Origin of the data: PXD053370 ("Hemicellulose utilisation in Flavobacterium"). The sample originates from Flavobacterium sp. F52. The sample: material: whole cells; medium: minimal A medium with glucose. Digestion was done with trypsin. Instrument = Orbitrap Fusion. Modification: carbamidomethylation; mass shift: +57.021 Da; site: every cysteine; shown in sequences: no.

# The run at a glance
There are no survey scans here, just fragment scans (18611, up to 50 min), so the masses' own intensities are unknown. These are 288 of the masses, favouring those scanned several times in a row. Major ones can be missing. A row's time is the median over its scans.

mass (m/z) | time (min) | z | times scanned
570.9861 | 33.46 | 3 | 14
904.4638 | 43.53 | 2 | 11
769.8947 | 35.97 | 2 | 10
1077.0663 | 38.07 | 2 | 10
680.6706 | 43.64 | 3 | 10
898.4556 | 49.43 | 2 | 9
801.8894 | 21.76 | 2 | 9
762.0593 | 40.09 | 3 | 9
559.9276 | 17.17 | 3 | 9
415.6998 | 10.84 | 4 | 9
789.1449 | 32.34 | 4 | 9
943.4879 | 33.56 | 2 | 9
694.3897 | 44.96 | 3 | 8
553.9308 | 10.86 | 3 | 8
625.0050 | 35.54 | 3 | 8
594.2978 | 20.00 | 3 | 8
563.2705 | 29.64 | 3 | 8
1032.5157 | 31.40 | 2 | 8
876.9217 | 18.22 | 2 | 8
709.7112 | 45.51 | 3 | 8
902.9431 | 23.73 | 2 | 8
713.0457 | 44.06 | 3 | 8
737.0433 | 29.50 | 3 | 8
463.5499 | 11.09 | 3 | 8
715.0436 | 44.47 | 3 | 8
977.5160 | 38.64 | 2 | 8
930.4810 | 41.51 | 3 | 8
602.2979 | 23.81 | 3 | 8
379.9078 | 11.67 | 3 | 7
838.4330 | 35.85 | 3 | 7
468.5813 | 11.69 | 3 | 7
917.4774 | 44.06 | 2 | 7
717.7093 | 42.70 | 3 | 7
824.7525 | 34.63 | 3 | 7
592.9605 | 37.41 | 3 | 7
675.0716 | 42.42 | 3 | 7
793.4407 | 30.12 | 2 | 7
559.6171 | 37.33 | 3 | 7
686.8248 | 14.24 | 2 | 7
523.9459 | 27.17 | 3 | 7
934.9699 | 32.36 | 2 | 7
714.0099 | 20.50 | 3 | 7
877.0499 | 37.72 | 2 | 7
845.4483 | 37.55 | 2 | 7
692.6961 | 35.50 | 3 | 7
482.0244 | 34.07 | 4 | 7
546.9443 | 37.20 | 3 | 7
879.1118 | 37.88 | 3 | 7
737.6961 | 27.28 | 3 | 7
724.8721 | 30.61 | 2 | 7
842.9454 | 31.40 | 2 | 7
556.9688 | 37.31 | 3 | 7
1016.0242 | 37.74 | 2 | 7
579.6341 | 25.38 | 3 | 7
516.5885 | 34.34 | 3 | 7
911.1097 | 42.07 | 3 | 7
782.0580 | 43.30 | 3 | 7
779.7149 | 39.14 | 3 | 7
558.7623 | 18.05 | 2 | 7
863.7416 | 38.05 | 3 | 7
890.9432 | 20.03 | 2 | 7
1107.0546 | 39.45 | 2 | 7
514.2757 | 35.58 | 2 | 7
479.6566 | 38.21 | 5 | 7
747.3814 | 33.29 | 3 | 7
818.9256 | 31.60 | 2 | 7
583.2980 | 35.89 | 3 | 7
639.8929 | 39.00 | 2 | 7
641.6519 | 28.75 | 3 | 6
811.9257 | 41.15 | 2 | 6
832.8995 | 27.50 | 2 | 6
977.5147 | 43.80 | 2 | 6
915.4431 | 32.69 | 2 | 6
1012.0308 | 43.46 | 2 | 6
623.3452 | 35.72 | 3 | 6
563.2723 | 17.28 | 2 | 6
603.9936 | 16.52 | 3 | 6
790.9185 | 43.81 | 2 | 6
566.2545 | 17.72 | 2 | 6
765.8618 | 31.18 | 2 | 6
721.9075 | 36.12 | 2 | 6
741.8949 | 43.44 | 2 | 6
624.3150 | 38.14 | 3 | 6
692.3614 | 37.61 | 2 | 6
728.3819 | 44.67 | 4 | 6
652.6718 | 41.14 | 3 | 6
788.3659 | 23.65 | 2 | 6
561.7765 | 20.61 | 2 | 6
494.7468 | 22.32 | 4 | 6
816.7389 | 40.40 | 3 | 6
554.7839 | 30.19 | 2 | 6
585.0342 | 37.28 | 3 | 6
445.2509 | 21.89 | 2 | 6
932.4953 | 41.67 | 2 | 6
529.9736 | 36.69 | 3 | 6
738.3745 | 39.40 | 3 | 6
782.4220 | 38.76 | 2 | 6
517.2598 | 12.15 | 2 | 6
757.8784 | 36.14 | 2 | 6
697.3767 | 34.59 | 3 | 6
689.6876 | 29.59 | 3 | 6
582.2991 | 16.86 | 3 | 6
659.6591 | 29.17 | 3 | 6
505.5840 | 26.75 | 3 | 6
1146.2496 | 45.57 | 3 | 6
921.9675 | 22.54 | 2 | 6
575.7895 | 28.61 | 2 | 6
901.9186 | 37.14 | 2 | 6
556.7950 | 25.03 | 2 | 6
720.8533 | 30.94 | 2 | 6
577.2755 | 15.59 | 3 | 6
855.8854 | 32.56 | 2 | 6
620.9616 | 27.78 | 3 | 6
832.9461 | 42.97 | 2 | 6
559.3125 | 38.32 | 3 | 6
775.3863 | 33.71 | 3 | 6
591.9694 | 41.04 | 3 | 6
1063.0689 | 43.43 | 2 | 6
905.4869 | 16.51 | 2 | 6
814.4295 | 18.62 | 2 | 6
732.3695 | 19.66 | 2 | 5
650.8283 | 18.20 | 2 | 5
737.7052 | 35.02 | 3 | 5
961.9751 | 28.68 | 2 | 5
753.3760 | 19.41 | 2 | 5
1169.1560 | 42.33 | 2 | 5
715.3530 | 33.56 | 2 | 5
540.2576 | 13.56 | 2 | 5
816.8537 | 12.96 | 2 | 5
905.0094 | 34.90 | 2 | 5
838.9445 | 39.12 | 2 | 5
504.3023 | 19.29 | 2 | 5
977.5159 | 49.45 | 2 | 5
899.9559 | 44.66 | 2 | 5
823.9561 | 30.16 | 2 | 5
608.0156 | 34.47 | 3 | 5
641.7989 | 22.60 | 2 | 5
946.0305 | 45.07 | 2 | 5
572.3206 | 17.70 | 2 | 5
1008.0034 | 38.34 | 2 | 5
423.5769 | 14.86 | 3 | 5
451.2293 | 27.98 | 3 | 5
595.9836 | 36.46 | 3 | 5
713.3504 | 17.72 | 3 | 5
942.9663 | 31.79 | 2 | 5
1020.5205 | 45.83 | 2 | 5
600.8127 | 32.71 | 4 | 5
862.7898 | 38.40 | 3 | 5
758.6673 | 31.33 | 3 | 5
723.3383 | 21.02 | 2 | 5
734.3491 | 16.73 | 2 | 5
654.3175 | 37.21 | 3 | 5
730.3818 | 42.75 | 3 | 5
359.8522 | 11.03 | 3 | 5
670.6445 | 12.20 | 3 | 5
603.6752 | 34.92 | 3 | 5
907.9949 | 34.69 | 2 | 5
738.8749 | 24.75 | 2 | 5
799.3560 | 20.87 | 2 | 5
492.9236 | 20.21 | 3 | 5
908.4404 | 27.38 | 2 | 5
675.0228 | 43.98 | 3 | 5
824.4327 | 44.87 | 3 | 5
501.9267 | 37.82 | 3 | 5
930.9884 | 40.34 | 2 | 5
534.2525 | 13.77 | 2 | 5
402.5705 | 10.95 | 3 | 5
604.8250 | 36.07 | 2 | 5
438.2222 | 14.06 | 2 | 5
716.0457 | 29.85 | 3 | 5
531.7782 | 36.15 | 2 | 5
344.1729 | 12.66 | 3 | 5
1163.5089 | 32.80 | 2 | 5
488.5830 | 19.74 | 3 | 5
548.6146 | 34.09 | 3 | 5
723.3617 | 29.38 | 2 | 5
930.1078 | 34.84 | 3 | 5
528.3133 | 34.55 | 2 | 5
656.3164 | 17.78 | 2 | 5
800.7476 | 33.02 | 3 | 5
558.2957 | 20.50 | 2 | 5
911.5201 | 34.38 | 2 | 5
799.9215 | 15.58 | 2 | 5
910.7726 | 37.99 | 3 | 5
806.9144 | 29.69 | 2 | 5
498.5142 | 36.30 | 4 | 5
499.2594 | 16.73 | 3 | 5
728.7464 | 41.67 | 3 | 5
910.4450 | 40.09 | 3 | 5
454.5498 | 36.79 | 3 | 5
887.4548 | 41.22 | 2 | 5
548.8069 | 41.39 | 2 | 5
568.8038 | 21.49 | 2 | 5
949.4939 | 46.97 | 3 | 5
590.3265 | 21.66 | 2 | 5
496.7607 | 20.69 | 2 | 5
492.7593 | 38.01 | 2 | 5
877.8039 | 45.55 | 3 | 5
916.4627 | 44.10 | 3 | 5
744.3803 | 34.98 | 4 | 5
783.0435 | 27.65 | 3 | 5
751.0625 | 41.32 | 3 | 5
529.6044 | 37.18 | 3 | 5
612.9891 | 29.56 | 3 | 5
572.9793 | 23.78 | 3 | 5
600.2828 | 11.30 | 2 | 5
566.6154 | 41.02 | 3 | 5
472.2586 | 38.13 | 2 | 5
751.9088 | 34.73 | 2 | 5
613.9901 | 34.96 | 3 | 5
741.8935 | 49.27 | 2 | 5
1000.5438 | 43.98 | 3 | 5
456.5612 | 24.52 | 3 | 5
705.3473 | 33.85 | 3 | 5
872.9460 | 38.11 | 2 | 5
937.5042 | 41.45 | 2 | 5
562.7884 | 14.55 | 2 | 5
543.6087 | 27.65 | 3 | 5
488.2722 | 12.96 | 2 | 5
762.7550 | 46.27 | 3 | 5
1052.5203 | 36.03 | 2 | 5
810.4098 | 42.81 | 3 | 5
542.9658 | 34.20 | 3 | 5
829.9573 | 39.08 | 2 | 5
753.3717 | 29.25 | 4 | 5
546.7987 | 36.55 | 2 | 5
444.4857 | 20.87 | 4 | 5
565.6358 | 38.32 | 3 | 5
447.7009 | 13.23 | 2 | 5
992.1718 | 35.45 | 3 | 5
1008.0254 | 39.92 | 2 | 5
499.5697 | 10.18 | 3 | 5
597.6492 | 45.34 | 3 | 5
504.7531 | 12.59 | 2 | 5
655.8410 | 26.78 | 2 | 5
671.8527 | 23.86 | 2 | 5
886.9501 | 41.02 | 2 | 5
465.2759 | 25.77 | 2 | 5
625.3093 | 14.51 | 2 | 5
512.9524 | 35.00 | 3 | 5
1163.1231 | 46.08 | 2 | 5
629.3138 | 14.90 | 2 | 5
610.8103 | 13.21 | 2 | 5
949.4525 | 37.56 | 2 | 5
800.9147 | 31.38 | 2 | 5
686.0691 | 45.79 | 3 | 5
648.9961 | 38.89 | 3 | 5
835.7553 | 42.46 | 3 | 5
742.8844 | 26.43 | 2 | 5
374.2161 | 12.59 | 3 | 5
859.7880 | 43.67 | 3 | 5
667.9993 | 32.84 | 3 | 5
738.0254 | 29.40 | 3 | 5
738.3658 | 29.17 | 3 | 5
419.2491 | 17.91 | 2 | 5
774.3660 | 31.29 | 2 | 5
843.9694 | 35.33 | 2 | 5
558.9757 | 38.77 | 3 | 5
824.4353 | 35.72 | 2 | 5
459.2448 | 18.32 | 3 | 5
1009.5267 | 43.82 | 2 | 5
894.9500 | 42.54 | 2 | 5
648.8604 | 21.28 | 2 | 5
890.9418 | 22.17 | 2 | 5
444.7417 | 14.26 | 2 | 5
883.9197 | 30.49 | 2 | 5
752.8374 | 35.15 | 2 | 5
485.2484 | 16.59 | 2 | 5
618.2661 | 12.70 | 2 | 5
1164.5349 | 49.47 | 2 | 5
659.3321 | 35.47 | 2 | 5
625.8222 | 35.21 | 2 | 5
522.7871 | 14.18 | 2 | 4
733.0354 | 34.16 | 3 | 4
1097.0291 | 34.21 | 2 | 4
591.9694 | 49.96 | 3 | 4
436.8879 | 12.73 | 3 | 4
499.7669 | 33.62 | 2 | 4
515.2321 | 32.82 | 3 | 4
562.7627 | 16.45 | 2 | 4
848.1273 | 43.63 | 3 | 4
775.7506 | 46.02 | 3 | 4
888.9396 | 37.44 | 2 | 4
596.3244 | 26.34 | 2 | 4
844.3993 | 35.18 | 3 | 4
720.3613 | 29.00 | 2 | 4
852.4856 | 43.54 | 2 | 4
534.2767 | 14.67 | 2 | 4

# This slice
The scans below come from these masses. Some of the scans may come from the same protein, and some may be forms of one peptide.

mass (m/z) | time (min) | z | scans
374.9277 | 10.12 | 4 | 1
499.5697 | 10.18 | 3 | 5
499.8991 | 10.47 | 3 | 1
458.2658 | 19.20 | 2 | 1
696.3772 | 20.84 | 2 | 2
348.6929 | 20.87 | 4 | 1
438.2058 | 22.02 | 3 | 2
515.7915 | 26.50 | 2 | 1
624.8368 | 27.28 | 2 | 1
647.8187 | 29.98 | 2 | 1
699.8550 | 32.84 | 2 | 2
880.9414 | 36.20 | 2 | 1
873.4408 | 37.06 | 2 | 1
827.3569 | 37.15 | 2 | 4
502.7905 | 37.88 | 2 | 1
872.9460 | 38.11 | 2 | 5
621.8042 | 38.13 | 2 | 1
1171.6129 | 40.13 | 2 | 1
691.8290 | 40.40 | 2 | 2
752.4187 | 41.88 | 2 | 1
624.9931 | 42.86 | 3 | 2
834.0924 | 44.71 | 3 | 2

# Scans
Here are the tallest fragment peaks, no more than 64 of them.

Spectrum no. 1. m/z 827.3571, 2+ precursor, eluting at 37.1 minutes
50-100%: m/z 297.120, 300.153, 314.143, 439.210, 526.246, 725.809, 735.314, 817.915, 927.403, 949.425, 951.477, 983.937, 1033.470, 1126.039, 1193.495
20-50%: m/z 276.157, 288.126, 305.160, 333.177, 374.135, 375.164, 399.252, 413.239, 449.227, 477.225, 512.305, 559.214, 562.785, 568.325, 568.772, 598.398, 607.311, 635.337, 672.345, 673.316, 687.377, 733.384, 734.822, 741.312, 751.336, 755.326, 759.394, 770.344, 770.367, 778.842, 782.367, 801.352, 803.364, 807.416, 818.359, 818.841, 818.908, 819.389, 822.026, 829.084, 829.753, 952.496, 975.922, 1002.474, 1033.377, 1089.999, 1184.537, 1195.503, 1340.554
Suggested sequence: NAQFDEFEFSYEK
ID confidence: almost certain
Assigned peaks: 276.16 = y2 | 297.12 = b3-NH3 | 314.14 = b3 | 439.21 = y3 | 526.25 = y4 | 559.21 = b5-NH3 | 673.32 = y5 | 725.81 = y11-H2O++ | 734.82 = y11++ | 770.34 = y12++ | 818.36 = precursor-H2O++ | 818.84 = precursor-NH3++ | 949.43 = y7 | 1193.50 = y9 | 1340.55 = y10
Likely interfering peptide: IDAIVISTQHDDFDTEAEM[+15.9949]LAK, 3+, precursor 826.73. Ions: 300.15 = b3 | 413.24 = b4 | 512.31 = b5 | 607.31 = y5

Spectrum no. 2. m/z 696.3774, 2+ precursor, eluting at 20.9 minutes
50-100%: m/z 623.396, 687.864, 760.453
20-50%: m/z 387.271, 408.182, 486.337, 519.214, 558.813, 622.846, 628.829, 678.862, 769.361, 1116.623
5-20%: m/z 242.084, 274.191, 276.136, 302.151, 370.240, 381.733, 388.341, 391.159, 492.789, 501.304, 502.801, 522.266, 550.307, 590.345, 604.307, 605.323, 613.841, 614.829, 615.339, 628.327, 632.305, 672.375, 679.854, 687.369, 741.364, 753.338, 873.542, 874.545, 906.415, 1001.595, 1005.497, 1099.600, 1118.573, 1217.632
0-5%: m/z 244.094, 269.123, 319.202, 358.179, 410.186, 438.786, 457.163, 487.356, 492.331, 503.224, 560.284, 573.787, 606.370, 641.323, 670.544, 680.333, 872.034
Suggested sequence: FQDQLHHVLVR
ID confidence: almost certain
Assigned peaks: 244.09 = internal QD | 274.19 = y2 | 276.14 = b2 | 370.24 = y3-NH3 | 387.27 = y3 | 391.16 = b3 | 486.34 = y4 | 492.79 = y8-NH3++ | 501.30 = y8++ | 519.21 = b4 | 550.31 = y9-NH3++ | 558.81 = y9++ | 604.31 = a5 | 606.37 = y5-NH3 | 613.84 = y10-H2O++ | 622.85 = y10++ | 623.40 = y5 | 632.31 = b5 | 687.37 = precursor-H2O++ | 687.86 = precursor-NH3++ | 741.36 = a6 | 760.45 = y6 | 769.36 = b6 | 873.54 = y7 | 874.55 = y7 iso1 | 906.42 = b7 | 1001.60 = y8 | 1005.50 = b8 | 1099.60 = y9-NH3 | 1116.62 = y9 | 1118.57 = b9 | 1217.63 = b10

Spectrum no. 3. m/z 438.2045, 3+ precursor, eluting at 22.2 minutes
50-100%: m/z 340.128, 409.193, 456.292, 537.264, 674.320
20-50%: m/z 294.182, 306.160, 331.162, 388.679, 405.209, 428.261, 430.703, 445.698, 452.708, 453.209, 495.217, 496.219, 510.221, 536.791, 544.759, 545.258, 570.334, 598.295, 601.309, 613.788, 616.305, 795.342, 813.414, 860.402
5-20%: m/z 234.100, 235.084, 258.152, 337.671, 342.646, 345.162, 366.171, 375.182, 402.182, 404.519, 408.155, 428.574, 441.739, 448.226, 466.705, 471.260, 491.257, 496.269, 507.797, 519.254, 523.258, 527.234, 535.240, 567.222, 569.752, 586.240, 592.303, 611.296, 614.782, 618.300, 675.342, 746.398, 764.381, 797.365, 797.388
Suggested sequence: SHDLWHNEFK
ID confidence: almost certain
Assigned peaks: 294.18 = y2 | 337.67 = y5++ | 340.13 = b3 | 388.68 = b6++ | 405.21 = y3-H2O | 409.19 = y9+++ | 430.70 = y6++ | 445.70 = b7++ | 453.21 = b4 | 510.22 = b8++ | 519.25 = y4-H2O | 537.26 = y4 | 544.76 = y8++ | 674.32 = y5 | 860.40 = y6

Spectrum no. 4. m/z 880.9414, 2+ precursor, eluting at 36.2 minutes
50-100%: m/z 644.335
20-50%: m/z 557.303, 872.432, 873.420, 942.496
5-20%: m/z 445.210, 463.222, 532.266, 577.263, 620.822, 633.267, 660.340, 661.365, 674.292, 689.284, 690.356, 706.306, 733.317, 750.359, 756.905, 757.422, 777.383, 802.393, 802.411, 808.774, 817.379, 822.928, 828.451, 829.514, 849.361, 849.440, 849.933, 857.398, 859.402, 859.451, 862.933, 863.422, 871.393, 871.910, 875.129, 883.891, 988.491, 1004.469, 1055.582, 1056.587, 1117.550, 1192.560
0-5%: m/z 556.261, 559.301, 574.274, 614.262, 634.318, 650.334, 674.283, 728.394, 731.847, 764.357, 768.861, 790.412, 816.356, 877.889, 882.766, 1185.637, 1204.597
Suggested sequence: M[+15.9949]TTLNELNAISPIDGR
ID confidence: almost certain
Assigned peaks: 445.21 = b4-H2O | 463.22 = b4 | 557.30 = y5 | 577.26 = b5 | 644.34 = y6 | 689.28 = b6-NH3 | 706.31 = b6 | 756.91 = y14++ | 757.42 = y7 | 828.45 = y8 | 872.43 = precursor-NH3++ | 942.50 = y9 | 1004.47 = b9 | 1055.58 = y10 | 1056.59 = y10 iso1 | 1117.55 = b10 | 1204.60 = b11

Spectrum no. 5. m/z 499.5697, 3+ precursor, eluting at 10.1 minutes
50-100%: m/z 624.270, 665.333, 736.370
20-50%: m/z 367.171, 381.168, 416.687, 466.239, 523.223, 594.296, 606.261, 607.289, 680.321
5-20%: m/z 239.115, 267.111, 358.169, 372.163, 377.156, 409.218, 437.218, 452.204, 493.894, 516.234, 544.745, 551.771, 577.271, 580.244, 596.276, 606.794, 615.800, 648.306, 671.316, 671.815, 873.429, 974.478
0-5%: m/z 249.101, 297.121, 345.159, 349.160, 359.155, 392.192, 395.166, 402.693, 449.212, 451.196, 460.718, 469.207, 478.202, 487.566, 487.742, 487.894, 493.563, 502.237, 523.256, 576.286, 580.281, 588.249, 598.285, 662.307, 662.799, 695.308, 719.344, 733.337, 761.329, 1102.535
Suggested sequence: HEQGATHAAQGYAR
ID confidence: almost certain
Assigned peaks: 239.12 = a2 | 267.11 = b2 | 358.17 = internal QGAT | 367.17 = a3 | 372.16 = b7-H2O++ | 377.16 = b3-H2O | 381.17 = b7++ | 392.19 = y3-NH3 | 395.17 = b3 | 409.22 = y3 | 416.69 = b8++ | 437.22 = y8++ | 449.21 = y4-NH3 | 452.20 = b9++ | 466.24 = y4 | 487.74 = y9++ | 493.56 = precursor-H2O+++ | 493.89 = precursor-NH3+++ | 516.23 = b10++ | 523.22 = b5 | 523.26 = y10++ | 544.75 = b11++ | 551.77 = y11++ | 577.27 = y5-NH3 | 594.30 = y5 | 596.28 = a6 | 606.26 = b6-H2O | 606.79 = y12-H2O++ | 607.29 = y12-NH3++ | 615.80 = y12++ | 624.27 = b6 | 648.31 = y6-NH3 | 665.33 = y6 | 671.32 = y13-H2O++ | 671.82 = y13-H2O++ iso1 | 680.32 = y13++ | 719.34 = y7-NH3 | 733.34 = a7 | 736.37 = y7 | 761.33 = b7 | 873.43 = y8 | 974.48 = y9 | 1102.54 = y11

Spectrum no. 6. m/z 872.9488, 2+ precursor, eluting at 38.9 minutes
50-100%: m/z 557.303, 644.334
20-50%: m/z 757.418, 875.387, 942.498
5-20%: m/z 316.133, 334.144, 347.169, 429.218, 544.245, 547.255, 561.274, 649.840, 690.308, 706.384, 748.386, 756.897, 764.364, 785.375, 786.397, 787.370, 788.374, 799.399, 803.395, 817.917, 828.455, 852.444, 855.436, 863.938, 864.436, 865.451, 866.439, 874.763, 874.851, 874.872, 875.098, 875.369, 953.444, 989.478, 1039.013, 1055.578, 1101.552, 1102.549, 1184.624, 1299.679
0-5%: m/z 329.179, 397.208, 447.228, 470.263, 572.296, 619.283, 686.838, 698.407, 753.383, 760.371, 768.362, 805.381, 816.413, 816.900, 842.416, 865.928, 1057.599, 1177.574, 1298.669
Relative to scan 4, this peptide measures about 15.99 Da lighter. Recurring here: that scan's y5, y6, y7, y8, y9, y10 and y14++. Moved by the same mass: scan 4's b4 to 447.23, b5 to 561.27, b6 to 690.31, b10 to 1101.55.
Suggested sequence: MTTLNELNAISPIDGR
ID confidence: almost certain
Assigned peaks: 316.13 = b3-H2O | 329.18 = internal TLN | 334.14 = b3 | 347.17 = y3 | 429.22 = b4-H2O | 447.23 = b4 | 470.26 = internal LNEL | 544.25 = b5-NH3 | 557.30 = y5 | 561.27 = b5 | 644.33 = y6 | 649.84 = y12++ | 690.31 = b6 | 706.38 = y13++ | 748.39 = y14-NH3++ | 756.90 = y14++ | 757.42 = y7 | 785.38 = b7-H2O | 803.40 = b7 | 828.46 = y8 | 863.94 = precursor-H2O++ | 864.44 = precursor-NH3++ | 942.50 = y9 | 1055.58 = y10 | 1101.55 = b10 | 1184.62 = y11 | 1298.67 = y12 | 1299.68 = y12 iso1

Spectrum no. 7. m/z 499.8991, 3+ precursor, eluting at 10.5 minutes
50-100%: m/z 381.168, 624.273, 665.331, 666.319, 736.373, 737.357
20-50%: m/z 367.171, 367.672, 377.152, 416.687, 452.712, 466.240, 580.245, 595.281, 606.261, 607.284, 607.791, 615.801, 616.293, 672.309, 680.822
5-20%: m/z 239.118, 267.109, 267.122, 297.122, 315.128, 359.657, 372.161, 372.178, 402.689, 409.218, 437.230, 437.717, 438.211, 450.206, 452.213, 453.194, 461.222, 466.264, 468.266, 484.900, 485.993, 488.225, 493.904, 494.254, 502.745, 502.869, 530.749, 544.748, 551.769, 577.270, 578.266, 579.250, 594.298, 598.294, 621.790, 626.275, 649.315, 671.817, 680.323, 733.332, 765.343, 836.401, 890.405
Suggested sequence: HEQGATHAAQGYAR with an M+1 precursor
ID confidence: more likely than not
Other candidates: HEQGATHAAQ[+0.9840]GYAR - less likely
The 1 Da shift has two readings: isotope or deamidation.
Assigned peaks (first sequence): 267.11 = b2 | 315.13 = internal EQG | 367.17 = a3 | 372.16 = b7-H2O++ | 377.15 = b3-H2O | 381.17 = b7++ | 409.22 = y3 | 416.69 = b8++ | 452.21 = b9++ | 452.71 = b9++ iso1 | 466.24 = y4 | 544.75 = b11++ | 551.77 = y11++ | 577.27 = y5-NH3 | 594.30 = y5 | 606.26 = b6-H2O | 607.28 = y12-NH3++ | 607.79 = y12-NH3++ iso1 | 615.80 = y12++ | 624.27 = b6 | 626.28 = b12++ | 665.33 = y6 | 671.82 = y13-NH3++ | 680.32 = y13++ | 680.82 = y13++ iso1 | 736.37 = y7

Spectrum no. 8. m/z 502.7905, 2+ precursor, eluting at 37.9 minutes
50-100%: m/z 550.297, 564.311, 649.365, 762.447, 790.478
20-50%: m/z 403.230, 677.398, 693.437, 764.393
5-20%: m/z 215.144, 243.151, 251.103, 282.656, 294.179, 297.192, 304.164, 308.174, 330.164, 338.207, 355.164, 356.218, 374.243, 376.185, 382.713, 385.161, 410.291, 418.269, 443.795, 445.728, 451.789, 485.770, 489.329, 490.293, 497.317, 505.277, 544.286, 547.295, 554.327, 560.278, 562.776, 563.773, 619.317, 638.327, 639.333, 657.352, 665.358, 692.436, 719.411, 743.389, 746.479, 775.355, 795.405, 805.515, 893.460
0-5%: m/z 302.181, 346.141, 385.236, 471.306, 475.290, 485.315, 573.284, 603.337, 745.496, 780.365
Suggested sequence: EILVFVER
ID confidence: almost certain
Assigned peaks: 304.16 = y2 | 338.21 = b3-H2O | 356.22 = b3 | 376.19 = internal FVE | 403.23 = y3 | 550.30 = y4 | 649.37 = y5 | 762.45 = y6

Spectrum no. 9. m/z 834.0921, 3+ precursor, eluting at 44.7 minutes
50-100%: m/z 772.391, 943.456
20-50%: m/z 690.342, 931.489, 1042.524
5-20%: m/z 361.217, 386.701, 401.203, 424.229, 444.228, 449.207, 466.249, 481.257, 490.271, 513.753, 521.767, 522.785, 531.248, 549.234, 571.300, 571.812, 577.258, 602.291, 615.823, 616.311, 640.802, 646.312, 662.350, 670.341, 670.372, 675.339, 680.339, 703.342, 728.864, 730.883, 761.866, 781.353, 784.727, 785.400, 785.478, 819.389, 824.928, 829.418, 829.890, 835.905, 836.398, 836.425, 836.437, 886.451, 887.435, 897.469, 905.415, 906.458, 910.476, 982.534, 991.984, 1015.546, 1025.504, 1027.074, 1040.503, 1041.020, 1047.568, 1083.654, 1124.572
Suggested sequence: FTAEQIAGILEGEVVGNPNAEVSR
ID confidence: almost certain
Assigned peaks: 361.22 = y3 | 386.70 = y7++ | 449.21 = b4 | 490.27 = y4 | 521.77 = y10++ | 571.30 = y11++ | 577.26 = b5 | 662.35 = a6 | 675.34 = y6 | 690.34 = b6 | 728.86 = y14++ | 772.39 = y7 | 785.40 = y15++ | 886.45 = y8 | 897.47 = y18-NH3++ | 931.49 = b9 | 943.46 = y9 | 1025.50 = y10-NH3 | 1042.52 = y10 | 1124.57 = y11-NH3

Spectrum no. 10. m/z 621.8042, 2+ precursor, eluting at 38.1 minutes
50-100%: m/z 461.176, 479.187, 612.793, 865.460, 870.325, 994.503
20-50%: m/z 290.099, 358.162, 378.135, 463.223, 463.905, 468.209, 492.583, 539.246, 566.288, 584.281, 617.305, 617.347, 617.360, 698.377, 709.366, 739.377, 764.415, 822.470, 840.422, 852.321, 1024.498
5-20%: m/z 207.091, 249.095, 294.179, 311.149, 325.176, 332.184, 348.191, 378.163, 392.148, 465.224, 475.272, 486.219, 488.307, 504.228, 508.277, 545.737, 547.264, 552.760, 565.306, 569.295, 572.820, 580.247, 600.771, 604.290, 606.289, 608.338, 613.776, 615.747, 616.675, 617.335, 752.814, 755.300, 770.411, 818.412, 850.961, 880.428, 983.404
Suggested sequence: SSDLTMLFSNK
ID confidence: almost certain
Assigned peaks: 290.10 = b3 | 348.19 = y3 | 486.22 = b5-H2O | 504.23 = b5 | 608.34 = y5 | 612.79 = precursor-H2O++ | 739.38 = y6 | 840.42 = y7

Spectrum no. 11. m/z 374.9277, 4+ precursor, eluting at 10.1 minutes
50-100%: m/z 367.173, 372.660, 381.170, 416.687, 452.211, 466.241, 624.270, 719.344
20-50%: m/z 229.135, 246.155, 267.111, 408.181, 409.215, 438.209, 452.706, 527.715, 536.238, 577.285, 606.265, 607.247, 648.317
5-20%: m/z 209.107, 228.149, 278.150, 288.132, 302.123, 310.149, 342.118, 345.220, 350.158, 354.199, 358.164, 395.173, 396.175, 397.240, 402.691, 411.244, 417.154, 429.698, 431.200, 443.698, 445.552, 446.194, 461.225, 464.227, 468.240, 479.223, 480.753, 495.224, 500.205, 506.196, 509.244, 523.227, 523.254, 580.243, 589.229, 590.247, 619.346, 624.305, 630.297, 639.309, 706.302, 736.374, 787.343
The same neutral mass as scan 5, in a different charge state and at about the same time. The peaks in common include scan 5's b6, b7++, b8++, b9++, y3, y4, y7 and y10++.
Suggested sequence: HEQGATHAAQGYAR
ID confidence: almost certain
Assigned peaks: 246.16 = y2 | 267.11 = b2 | 310.15 = internal ATH | 367.17 = a3 | 372.66 = b7-NH3++ | 381.17 = b7++ | 395.17 = b3 | 408.18 = b8-NH3++ | 409.22 = y3 | 416.69 = b8++ | 443.70 = b9-NH3++ | 452.21 = b9++ | 466.24 = y4 | 479.22 = y9-NH3++ | 506.20 = b5-NH3 | 523.23 = b5 | 523.25 = y10++ | 536.24 = b11-NH3++ | 606.27 = b6-H2O | 607.25 = b6-NH3 | 624.27 = b6 | 648.32 = y6-NH3 | 719.34 = y7-NH3 | 736.37 = y7

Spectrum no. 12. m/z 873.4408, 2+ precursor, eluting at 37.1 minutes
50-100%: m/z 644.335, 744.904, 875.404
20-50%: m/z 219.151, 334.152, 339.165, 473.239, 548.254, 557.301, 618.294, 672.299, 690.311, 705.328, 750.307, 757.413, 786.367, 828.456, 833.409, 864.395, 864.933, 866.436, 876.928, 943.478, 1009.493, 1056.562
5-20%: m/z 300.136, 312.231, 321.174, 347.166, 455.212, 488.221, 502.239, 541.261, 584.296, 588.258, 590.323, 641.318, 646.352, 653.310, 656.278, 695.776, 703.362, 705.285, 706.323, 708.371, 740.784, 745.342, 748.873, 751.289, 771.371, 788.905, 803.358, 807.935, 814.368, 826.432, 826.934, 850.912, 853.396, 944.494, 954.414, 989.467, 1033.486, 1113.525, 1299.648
Against scan 6, the neutral mass is about 0.98 Da heavier. The peaks in common include scan 6's b6, y3, y5, y6, y7 and y8. Moved by the same mass: scan 6's y9 to 943.48, y10 to 1056.56, y12 to 1299.65.
Suggested sequence: MTTLNELN[+0.9840]AISPIDGR
ID confidence: almost certain
Assigned peaks: 347.17 = y3 | 557.30 = y5 | 584.30 = y11-H2O++ | 641.32 = y12-H2O++ | 644.34 = y6 | 672.30 = b6-H2O | 690.31 = b6 | 748.87 = y14-NH3++ | 757.41 = y7 | 786.37 = b7-NH3 | 828.46 = y8 | 864.93 = precursor-NH3++ | 943.48 = y9 | 989.47 = b9 | 1056.56 = y10 | 1299.65 = y12

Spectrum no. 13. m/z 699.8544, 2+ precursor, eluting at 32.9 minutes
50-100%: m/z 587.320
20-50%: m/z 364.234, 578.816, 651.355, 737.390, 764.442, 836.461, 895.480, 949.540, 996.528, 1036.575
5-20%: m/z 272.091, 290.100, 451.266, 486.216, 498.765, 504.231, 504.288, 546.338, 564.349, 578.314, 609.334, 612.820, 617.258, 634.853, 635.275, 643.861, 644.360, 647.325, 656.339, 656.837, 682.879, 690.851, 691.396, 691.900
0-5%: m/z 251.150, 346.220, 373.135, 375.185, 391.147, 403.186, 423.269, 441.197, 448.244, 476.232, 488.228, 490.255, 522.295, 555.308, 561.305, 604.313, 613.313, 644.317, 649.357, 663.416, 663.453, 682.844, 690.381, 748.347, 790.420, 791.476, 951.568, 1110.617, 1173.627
Against scan 10, the neutral mass is about 156.10 Da heavier. The peaks in common include that scan's b3 and b5. Moved by the same mass: scan 10's y3 to 504.29 (y4 here), y5 to 764.44 (y6 here), y6 to 895.48 (y7 here), y7 to 996.53 (y8 here).
Suggested sequence: SSDLTMLFSNKR
ID confidence: almost certain
Assigned peaks: 272.09 = b3-H2O | 290.10 = b3 | 375.19 = a4 | 403.19 = b4 | 448.24 = y7++ | 476.23 = a5 | 486.22 = b5-H2O | 490.26 = y8-NH3++ | 498.77 = y8++ | 504.23 = b5 | 504.29 = y4 | 555.31 = y9++ | 604.31 = y10-NH3++ | 612.82 = y10++ | 617.26 = b6-H2O | 635.28 = b6 | 647.33 = y11-H2O++ | 651.36 = y5 | 656.34 = y11++ | 656.84 = y11++ iso1 | 690.85 = precursor-H2O++ | 748.35 = b7 | 764.44 = y6 | 895.48 = y7 | 996.53 = y8

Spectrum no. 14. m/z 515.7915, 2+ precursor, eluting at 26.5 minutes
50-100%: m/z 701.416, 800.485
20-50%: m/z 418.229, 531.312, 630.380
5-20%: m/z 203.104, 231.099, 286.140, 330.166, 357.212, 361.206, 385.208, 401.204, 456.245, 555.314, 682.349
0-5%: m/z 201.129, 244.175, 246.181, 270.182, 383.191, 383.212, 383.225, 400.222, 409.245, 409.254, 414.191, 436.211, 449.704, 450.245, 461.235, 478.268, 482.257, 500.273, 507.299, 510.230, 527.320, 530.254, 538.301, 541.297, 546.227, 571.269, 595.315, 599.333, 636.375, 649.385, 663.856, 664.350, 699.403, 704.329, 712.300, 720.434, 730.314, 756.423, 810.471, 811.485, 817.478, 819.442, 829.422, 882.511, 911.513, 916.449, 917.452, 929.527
Suggested sequence: TDIAVLGDVK
ID confidence: almost certain
Assigned peaks: 246.18 = y2 | 270.18 = internal VLG | 286.14 = internal LGD | 330.17 = b3 | 361.21 = y3 | 383.19 = b4-H2O | 385.21 = internal VLGD | 400.22 = y4-H2O | 401.20 = b4 | 418.23 = y4 | 482.26 = b5-H2O | 500.27 = b5 | 531.31 = y5 | 630.38 = y6 | 701.42 = y7 | 911.51 = y9-H2O | 929.53 = y9

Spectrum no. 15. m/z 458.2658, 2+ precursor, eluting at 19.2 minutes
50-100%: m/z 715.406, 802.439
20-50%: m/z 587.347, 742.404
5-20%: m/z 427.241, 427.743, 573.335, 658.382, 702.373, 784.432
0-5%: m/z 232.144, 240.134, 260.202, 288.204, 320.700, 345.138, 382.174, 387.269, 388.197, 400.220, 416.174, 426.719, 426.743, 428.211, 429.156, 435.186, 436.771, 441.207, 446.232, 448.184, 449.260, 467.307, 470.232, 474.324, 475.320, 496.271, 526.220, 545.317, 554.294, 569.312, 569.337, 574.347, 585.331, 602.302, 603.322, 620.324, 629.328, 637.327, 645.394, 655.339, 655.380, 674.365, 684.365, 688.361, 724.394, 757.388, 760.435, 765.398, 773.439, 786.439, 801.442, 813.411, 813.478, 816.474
Suggested sequence: ISGAEAVIR
ID confidence: almost certain
Assigned peaks: 240.13 = b3-H2O | 288.20 = y2 | 345.14 = internal SGAE | 387.27 = y3 | 449.26 = precursor-H2O++ | 569.34 = y5-H2O | 587.35 = y5 | 658.38 = y6 | 715.41 = y7 | 784.43 = y8-H2O | 802.44 = y8

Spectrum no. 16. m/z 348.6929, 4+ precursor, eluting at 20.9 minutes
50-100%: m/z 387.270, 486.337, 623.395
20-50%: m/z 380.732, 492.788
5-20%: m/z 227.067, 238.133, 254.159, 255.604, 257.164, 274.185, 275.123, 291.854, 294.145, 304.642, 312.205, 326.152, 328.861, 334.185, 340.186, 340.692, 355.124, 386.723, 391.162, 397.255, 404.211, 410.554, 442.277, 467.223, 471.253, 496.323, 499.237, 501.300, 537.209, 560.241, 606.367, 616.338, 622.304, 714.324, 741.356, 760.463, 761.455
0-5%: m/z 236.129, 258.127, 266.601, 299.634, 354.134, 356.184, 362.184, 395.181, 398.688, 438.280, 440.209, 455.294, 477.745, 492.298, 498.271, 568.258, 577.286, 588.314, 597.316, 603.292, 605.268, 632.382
The same neutral mass as scan 2, at another charge and at about the same time. The peaks in common include scan 2's b3, y2, y3, y4, y5, y6 and y8++.
Suggested sequence: FQDQLHHVLVR
ID confidence: almost certain
Assigned peaks: 254.16 = y6+++ | 257.16 = y2-NH3 | 258.13 = b2-H2O | 274.19 = y2 | 275.12 = internal HH | 291.85 = y7+++ | 312.21 = y5++ | 380.73 = y6++ | 387.27 = y3 | 391.16 = b3 | 486.34 = y4 | 492.79 = y8-NH3++ | 501.30 = y8++ | 606.37 = y5-NH3 | 623.40 = y5 | 760.46 = y6

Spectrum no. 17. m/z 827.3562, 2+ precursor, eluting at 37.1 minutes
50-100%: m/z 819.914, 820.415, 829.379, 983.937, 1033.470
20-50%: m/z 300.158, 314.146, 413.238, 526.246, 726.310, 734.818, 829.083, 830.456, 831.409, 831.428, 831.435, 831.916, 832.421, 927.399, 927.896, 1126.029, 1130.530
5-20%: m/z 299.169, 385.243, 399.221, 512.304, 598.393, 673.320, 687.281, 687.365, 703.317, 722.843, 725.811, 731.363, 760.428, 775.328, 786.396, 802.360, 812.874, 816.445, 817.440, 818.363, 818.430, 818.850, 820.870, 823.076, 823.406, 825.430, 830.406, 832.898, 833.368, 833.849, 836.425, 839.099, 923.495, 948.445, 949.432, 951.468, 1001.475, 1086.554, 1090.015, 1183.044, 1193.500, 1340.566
The same precursor as scan 1 and at about the same time. Recurring here: scan 1's b3, y4, y5, y7, y9, y10 and y11++.
Suggested sequence: NAQFDEFEFSYEK
ID confidence: almost certain
Assigned peaks: 314.15 = b3 | 526.25 = y4 | 673.32 = y5 | 725.81 = y11-H2O++ | 726.31 = y11-NH3++ | 734.82 = y11++ | 802.36 = y6 | 818.85 = precursor-NH3++ | 949.43 = y7 | 1193.50 = y9 | 1340.57 = y10

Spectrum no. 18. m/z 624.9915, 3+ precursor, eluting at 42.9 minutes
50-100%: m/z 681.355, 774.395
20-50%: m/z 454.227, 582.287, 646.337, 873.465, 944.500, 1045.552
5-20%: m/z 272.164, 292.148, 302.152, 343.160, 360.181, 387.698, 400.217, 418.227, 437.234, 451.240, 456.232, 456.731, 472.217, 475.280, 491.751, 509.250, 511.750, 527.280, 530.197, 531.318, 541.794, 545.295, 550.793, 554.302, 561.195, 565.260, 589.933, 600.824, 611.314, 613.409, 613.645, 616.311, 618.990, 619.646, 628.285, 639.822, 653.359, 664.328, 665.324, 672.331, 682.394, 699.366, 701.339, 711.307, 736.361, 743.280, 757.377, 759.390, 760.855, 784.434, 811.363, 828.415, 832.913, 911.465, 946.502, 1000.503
Suggested sequence: PIQDQVFTAVQDIAEAK
ID confidence: almost certain
Assigned peaks: 343.16 = internal DQV | 387.70 = y7++ | 400.22 = y4-H2O | 418.23 = y4 | 437.23 = y8++ | 454.23 = b4 | 531.32 = y5 | 565.26 = b5-NH3 | 582.29 = b5 | 618.99 = precursor-H2O+++ | 646.34 = y6 | 653.36 = a6 | 664.33 = b6-NH3 | 681.36 = b6 | 757.38 = y7-NH3 | 774.40 = y7 | 828.42 = b7 | 873.47 = y8 | 911.47 = b8-H2O | 944.50 = y9 | 1000.50 = b9 | 1045.55 = y10

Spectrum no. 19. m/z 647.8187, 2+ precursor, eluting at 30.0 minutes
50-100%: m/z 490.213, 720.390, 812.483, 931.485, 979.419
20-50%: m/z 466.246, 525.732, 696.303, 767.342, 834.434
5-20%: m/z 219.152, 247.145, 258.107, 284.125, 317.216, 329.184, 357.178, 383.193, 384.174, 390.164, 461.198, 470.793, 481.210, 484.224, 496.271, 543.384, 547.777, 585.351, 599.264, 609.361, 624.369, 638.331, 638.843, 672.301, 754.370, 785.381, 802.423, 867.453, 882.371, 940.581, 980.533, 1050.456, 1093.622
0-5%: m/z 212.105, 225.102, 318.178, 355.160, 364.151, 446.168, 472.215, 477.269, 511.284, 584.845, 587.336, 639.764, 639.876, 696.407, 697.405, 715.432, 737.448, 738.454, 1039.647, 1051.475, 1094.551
Suggested sequence: EAYPNPYEALK
ID confidence: almost certain
Assigned peaks: 364.15 = b3 | 390.16 = internal PYE | 461.20 = b4 | 466.25 = y8++ | 472.22 = internal YPNP | 547.78 = y9++ | 672.30 = b6 | 720.39 = y6 | 834.43 = y7 | 931.49 = y8 | 1094.55 = y9

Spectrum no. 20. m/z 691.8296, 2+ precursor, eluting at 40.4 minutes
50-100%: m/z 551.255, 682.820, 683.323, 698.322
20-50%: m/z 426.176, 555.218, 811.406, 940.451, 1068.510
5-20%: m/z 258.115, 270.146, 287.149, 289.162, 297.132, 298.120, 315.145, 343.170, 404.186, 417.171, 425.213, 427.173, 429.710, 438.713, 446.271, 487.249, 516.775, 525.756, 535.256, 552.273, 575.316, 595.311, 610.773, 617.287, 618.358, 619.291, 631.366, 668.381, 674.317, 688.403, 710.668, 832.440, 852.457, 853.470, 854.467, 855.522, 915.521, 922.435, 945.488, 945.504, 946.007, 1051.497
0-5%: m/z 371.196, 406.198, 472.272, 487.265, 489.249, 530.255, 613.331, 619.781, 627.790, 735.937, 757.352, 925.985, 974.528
Suggested sequence: QWQELFFDNR
ID confidence: almost certain
Assigned peaks: 287.15 = a2 | 289.16 = y2 | 297.13 = b2-H2O | 298.12 = b2-NH3 | 315.15 = b2 | 404.19 = y3 | 426.18 = b3-NH3 | 525.76 = y8-H2O++ | 551.26 = y4 | 555.22 = b4-NH3 | 619.29 = y9-NH3++ | 627.79 = y9++ | 682.82 = precursor-H2O++ | 683.32 = precursor-NH3++ | 698.32 = y5 | 811.41 = y6 | 922.44 = y7-H2O | 940.45 = y7 | 1051.50 = y8-NH3 | 1068.51 = y8

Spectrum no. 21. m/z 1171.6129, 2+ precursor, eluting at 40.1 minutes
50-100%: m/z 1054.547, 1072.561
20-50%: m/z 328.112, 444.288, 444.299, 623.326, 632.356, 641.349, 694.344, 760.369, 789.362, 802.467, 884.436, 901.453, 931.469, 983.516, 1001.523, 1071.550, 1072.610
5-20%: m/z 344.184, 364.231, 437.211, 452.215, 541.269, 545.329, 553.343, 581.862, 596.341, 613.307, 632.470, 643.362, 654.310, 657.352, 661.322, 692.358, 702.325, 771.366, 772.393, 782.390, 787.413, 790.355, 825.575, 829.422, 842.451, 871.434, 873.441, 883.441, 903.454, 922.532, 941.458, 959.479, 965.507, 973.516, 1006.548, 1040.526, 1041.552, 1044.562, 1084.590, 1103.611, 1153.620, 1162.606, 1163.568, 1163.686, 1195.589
Suggested sequence: HLLGSDAFQETDIIGISTPVTK
ID confidence: highly likely
Assigned peaks: 364.23 = b3 | 444.29 = y4 | 545.33 = y5 | 623.33 = b6 | 632.36 = y6 | 694.34 = b7 | 802.47 = y8 | 941.46 = b18-NH3++ | 1162.61 = precursor-H2O++

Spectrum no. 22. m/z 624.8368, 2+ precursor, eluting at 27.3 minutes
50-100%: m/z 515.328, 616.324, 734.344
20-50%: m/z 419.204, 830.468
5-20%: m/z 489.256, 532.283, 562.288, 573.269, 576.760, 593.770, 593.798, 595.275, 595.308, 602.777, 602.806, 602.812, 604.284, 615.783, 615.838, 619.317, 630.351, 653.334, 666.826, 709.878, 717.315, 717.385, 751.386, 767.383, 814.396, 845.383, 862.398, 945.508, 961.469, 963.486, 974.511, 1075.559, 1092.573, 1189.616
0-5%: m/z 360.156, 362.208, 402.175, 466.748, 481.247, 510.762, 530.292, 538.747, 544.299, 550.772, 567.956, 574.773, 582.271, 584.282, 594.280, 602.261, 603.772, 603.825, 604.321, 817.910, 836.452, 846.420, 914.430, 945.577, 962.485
Suggested sequence: RFDISDQVIR
ID confidence: more likely than not
Other candidates: RFDISDQVLR - less likely
Mass alone cannot separate the I and L versions.
Assigned peaks (first sequence): 402.18 = b3-NH3 | 419.20 = b3 | 481.25 = b8++ | 515.33 = y4 | 532.28 = b4 | 615.84 = precursor-H2O++ | 616.32 = precursor-NH3++ | 619.32 = b5 | 630.35 = y5 | 717.32 = b6-NH3 | 717.39 = y6 | 734.34 = b6 | 830.47 = y7 | 845.38 = b7-NH3 | 862.40 = b7 | 945.51 = y8 | 961.47 = b8 | 1075.56 = y9-NH3 | 1092.57 = y9

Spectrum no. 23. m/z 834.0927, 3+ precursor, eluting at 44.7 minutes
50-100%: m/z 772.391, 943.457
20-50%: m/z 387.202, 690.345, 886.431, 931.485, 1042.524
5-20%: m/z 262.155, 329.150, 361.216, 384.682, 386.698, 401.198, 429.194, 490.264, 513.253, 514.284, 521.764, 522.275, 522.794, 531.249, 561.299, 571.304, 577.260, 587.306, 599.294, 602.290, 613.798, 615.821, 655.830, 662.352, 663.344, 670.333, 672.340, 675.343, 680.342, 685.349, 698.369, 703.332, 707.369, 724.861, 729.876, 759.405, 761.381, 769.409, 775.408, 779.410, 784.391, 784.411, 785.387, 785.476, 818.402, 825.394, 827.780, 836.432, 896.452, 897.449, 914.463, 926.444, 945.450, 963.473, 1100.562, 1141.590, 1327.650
The same precursor as scan 9 and at about the same time. Shared peaks include that scan's y7, y7++, y8, y9, y10, y10++, y11++ and y15++.
Suggested sequence: FTAEQIAGILEGEVVGNPNAEVSR
ID confidence: almost certain
Assigned peaks: 262.16 = y2 | 361.22 = y3 | 386.70 = y7++ | 429.19 = internal LEGE | 490.26 = y4 | 513.25 = y10-NH3++ | 521.76 = y10++ | 561.30 = y5 | 571.30 = y11++ | 577.26 = b5 | 655.83 = y13-NH3++ | 662.35 = a6 | 672.34 = b6-H2O | 675.34 = y6 | 690.35 = b6 | 761.38 = b7 | 772.39 = y7 | 785.39 = y15++ | 818.40 = b8 | 886.43 = y8 | 897.45 = y18-NH3++ | 914.46 = b9-NH3 | 926.44 = y9-NH3 | 931.49 = b9 | 943.46 = y9 | 1042.52 = y10 | 1141.59 = y11 | 1327.65 = y13

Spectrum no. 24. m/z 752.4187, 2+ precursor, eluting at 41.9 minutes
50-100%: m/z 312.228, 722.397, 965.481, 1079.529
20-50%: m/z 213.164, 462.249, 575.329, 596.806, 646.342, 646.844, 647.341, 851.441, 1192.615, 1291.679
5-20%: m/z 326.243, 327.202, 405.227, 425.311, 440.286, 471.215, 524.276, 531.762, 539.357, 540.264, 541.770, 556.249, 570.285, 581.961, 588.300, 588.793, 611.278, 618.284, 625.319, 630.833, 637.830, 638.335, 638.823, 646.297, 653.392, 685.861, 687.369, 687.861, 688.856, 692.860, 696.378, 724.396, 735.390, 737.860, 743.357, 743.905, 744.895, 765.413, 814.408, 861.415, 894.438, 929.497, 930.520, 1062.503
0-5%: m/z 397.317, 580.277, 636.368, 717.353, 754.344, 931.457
Suggested sequence: IVVLNNEFLGMVR
ID confidence: almost certain
Assigned peaks: 312.23 = b3 | 327.20 = internal VLN | 397.32 = a4 | 405.23 = y3 | 425.31 = b4 | 462.25 = y4 | 471.22 = internal LNNE | 531.76 = y9-NH3++ | 539.36 = b5 | 540.26 = y9++ | 575.33 = y5 | 588.30 = y10-NH3++ | 596.81 = y10++ | 636.37 = b6-NH3 | 637.83 = y11-NH3++ | 638.34 = y11-NH3++ iso1 | 646.34 = y11++ | 646.84 = y11++ iso1 | 647.34 = y11++ iso2 | 653.39 = b6 | 687.37 = y12-NH3++ | 722.40 = y6 | 743.91 = precursor-NH3++ | 765.41 = b7-NH3 | 851.44 = y7 | 929.50 = b8 | 965.48 = y8 | 1062.50 = y9-NH3 | 1079.53 = y9 | 1192.62 = y10 | 1291.68 = y11

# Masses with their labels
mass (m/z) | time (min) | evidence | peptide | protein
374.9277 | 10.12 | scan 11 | HEQGATHAAQGYAR | Acetolactate synthase (A0A444VYF4)
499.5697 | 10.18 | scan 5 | HEQGATHAAQGYAR | Acetolactate synthase (A0A444VYF4)
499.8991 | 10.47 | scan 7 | HEQGATHAAQGYAR with an M+1 precursor (uncertain) | Acetolactate synthase (A0A444VYF4)
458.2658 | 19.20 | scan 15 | ISGAEAVIR | Acetolactate synthase (A0A444VYF4)
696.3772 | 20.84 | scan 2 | FQDQLHHVLVR | Acetolactate synthase (A0A444VYF4)
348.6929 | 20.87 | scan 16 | FQDQLHHVLVR | Acetolactate synthase (A0A444VYF4)
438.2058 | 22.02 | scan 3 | SHDLWHNEFK | Acetolactate synthase (A0A444VYF4)
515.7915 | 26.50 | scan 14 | TDIAVLGDVK | Acetolactate synthase (A0A444VYF4)
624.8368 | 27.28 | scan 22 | RFDISDQVIR (I or L uncertain) | Periplasmic chaperone for outer membrane proteins Skp (A0ABY0M586)
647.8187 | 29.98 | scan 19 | EAYPNPYEALK | purB
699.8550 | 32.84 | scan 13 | SSDLTMLFSNKR | Periplasmic chaperone for outer membrane proteins Skp (A0ABY0M586)
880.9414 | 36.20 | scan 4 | M[+15.9949]TTLNELNAISPIDGR | purB
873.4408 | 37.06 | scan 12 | MTTLNELN[+0.9840]AISPIDGR | purB
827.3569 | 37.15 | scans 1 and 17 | NAQFDEFEFSYEK | Acetolactate synthase (A0A444VYF4)
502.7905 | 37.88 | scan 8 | EILVFVER | purB
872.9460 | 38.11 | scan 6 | MTTLNELNAISPIDGR | purB
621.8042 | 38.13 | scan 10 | SSDLTMLFSNK | Periplasmic chaperone for outer membrane proteins Skp (A0ABY0M586)
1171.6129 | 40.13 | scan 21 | HLLGSDAFQETDIIGISTPVTK | Acetolactate synthase (A0A444VYF4)
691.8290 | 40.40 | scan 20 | QWQELFFDNR | Acetolactate synthase (A0A444VYF4)
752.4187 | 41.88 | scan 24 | IVVLNNEFLGMVR | Acetolactate synthase (A0A444VYF4)
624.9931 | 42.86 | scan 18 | PIQDQVFTAVQDIAEAK | Periplasmic chaperone for outer membrane proteins Skp (A0ABY0M586)
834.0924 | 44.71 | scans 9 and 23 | FTAEQIAGILEGEVVGNPNAEVSR | -

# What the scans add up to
- Scans 1, 2, 3, 5, 7, 11, 14, 15, 16, 17, 20, 21 and 24: 9 peptides of Acetolactate synthase (NU08_2231, A0A444VYF4, Flavobacterium anhuiense). These scans cover residues 3-11, 39-63, 106-127, 164-176, 314-323, 337-346 and 467-489 of its 562 residues.
- Scans 4, 6, 8, 12 and 19: 3 peptides of Adenylosuccinate lyase (purB, A0A1G5I344, Flavobacterium anhuiense). These scans cover residues 1-16, 182-189 and 396-406 of its 448 residues.
- Scans 10, 13, 18 and 22: 4 peptides of Periplasmic chaperone for outer membrane proteins Skp (SAMN02927916_0203, A0ABY0M586, Flavobacterium anhuiense). These scans cover residues 124-140 and 149-169 of its 343 residues.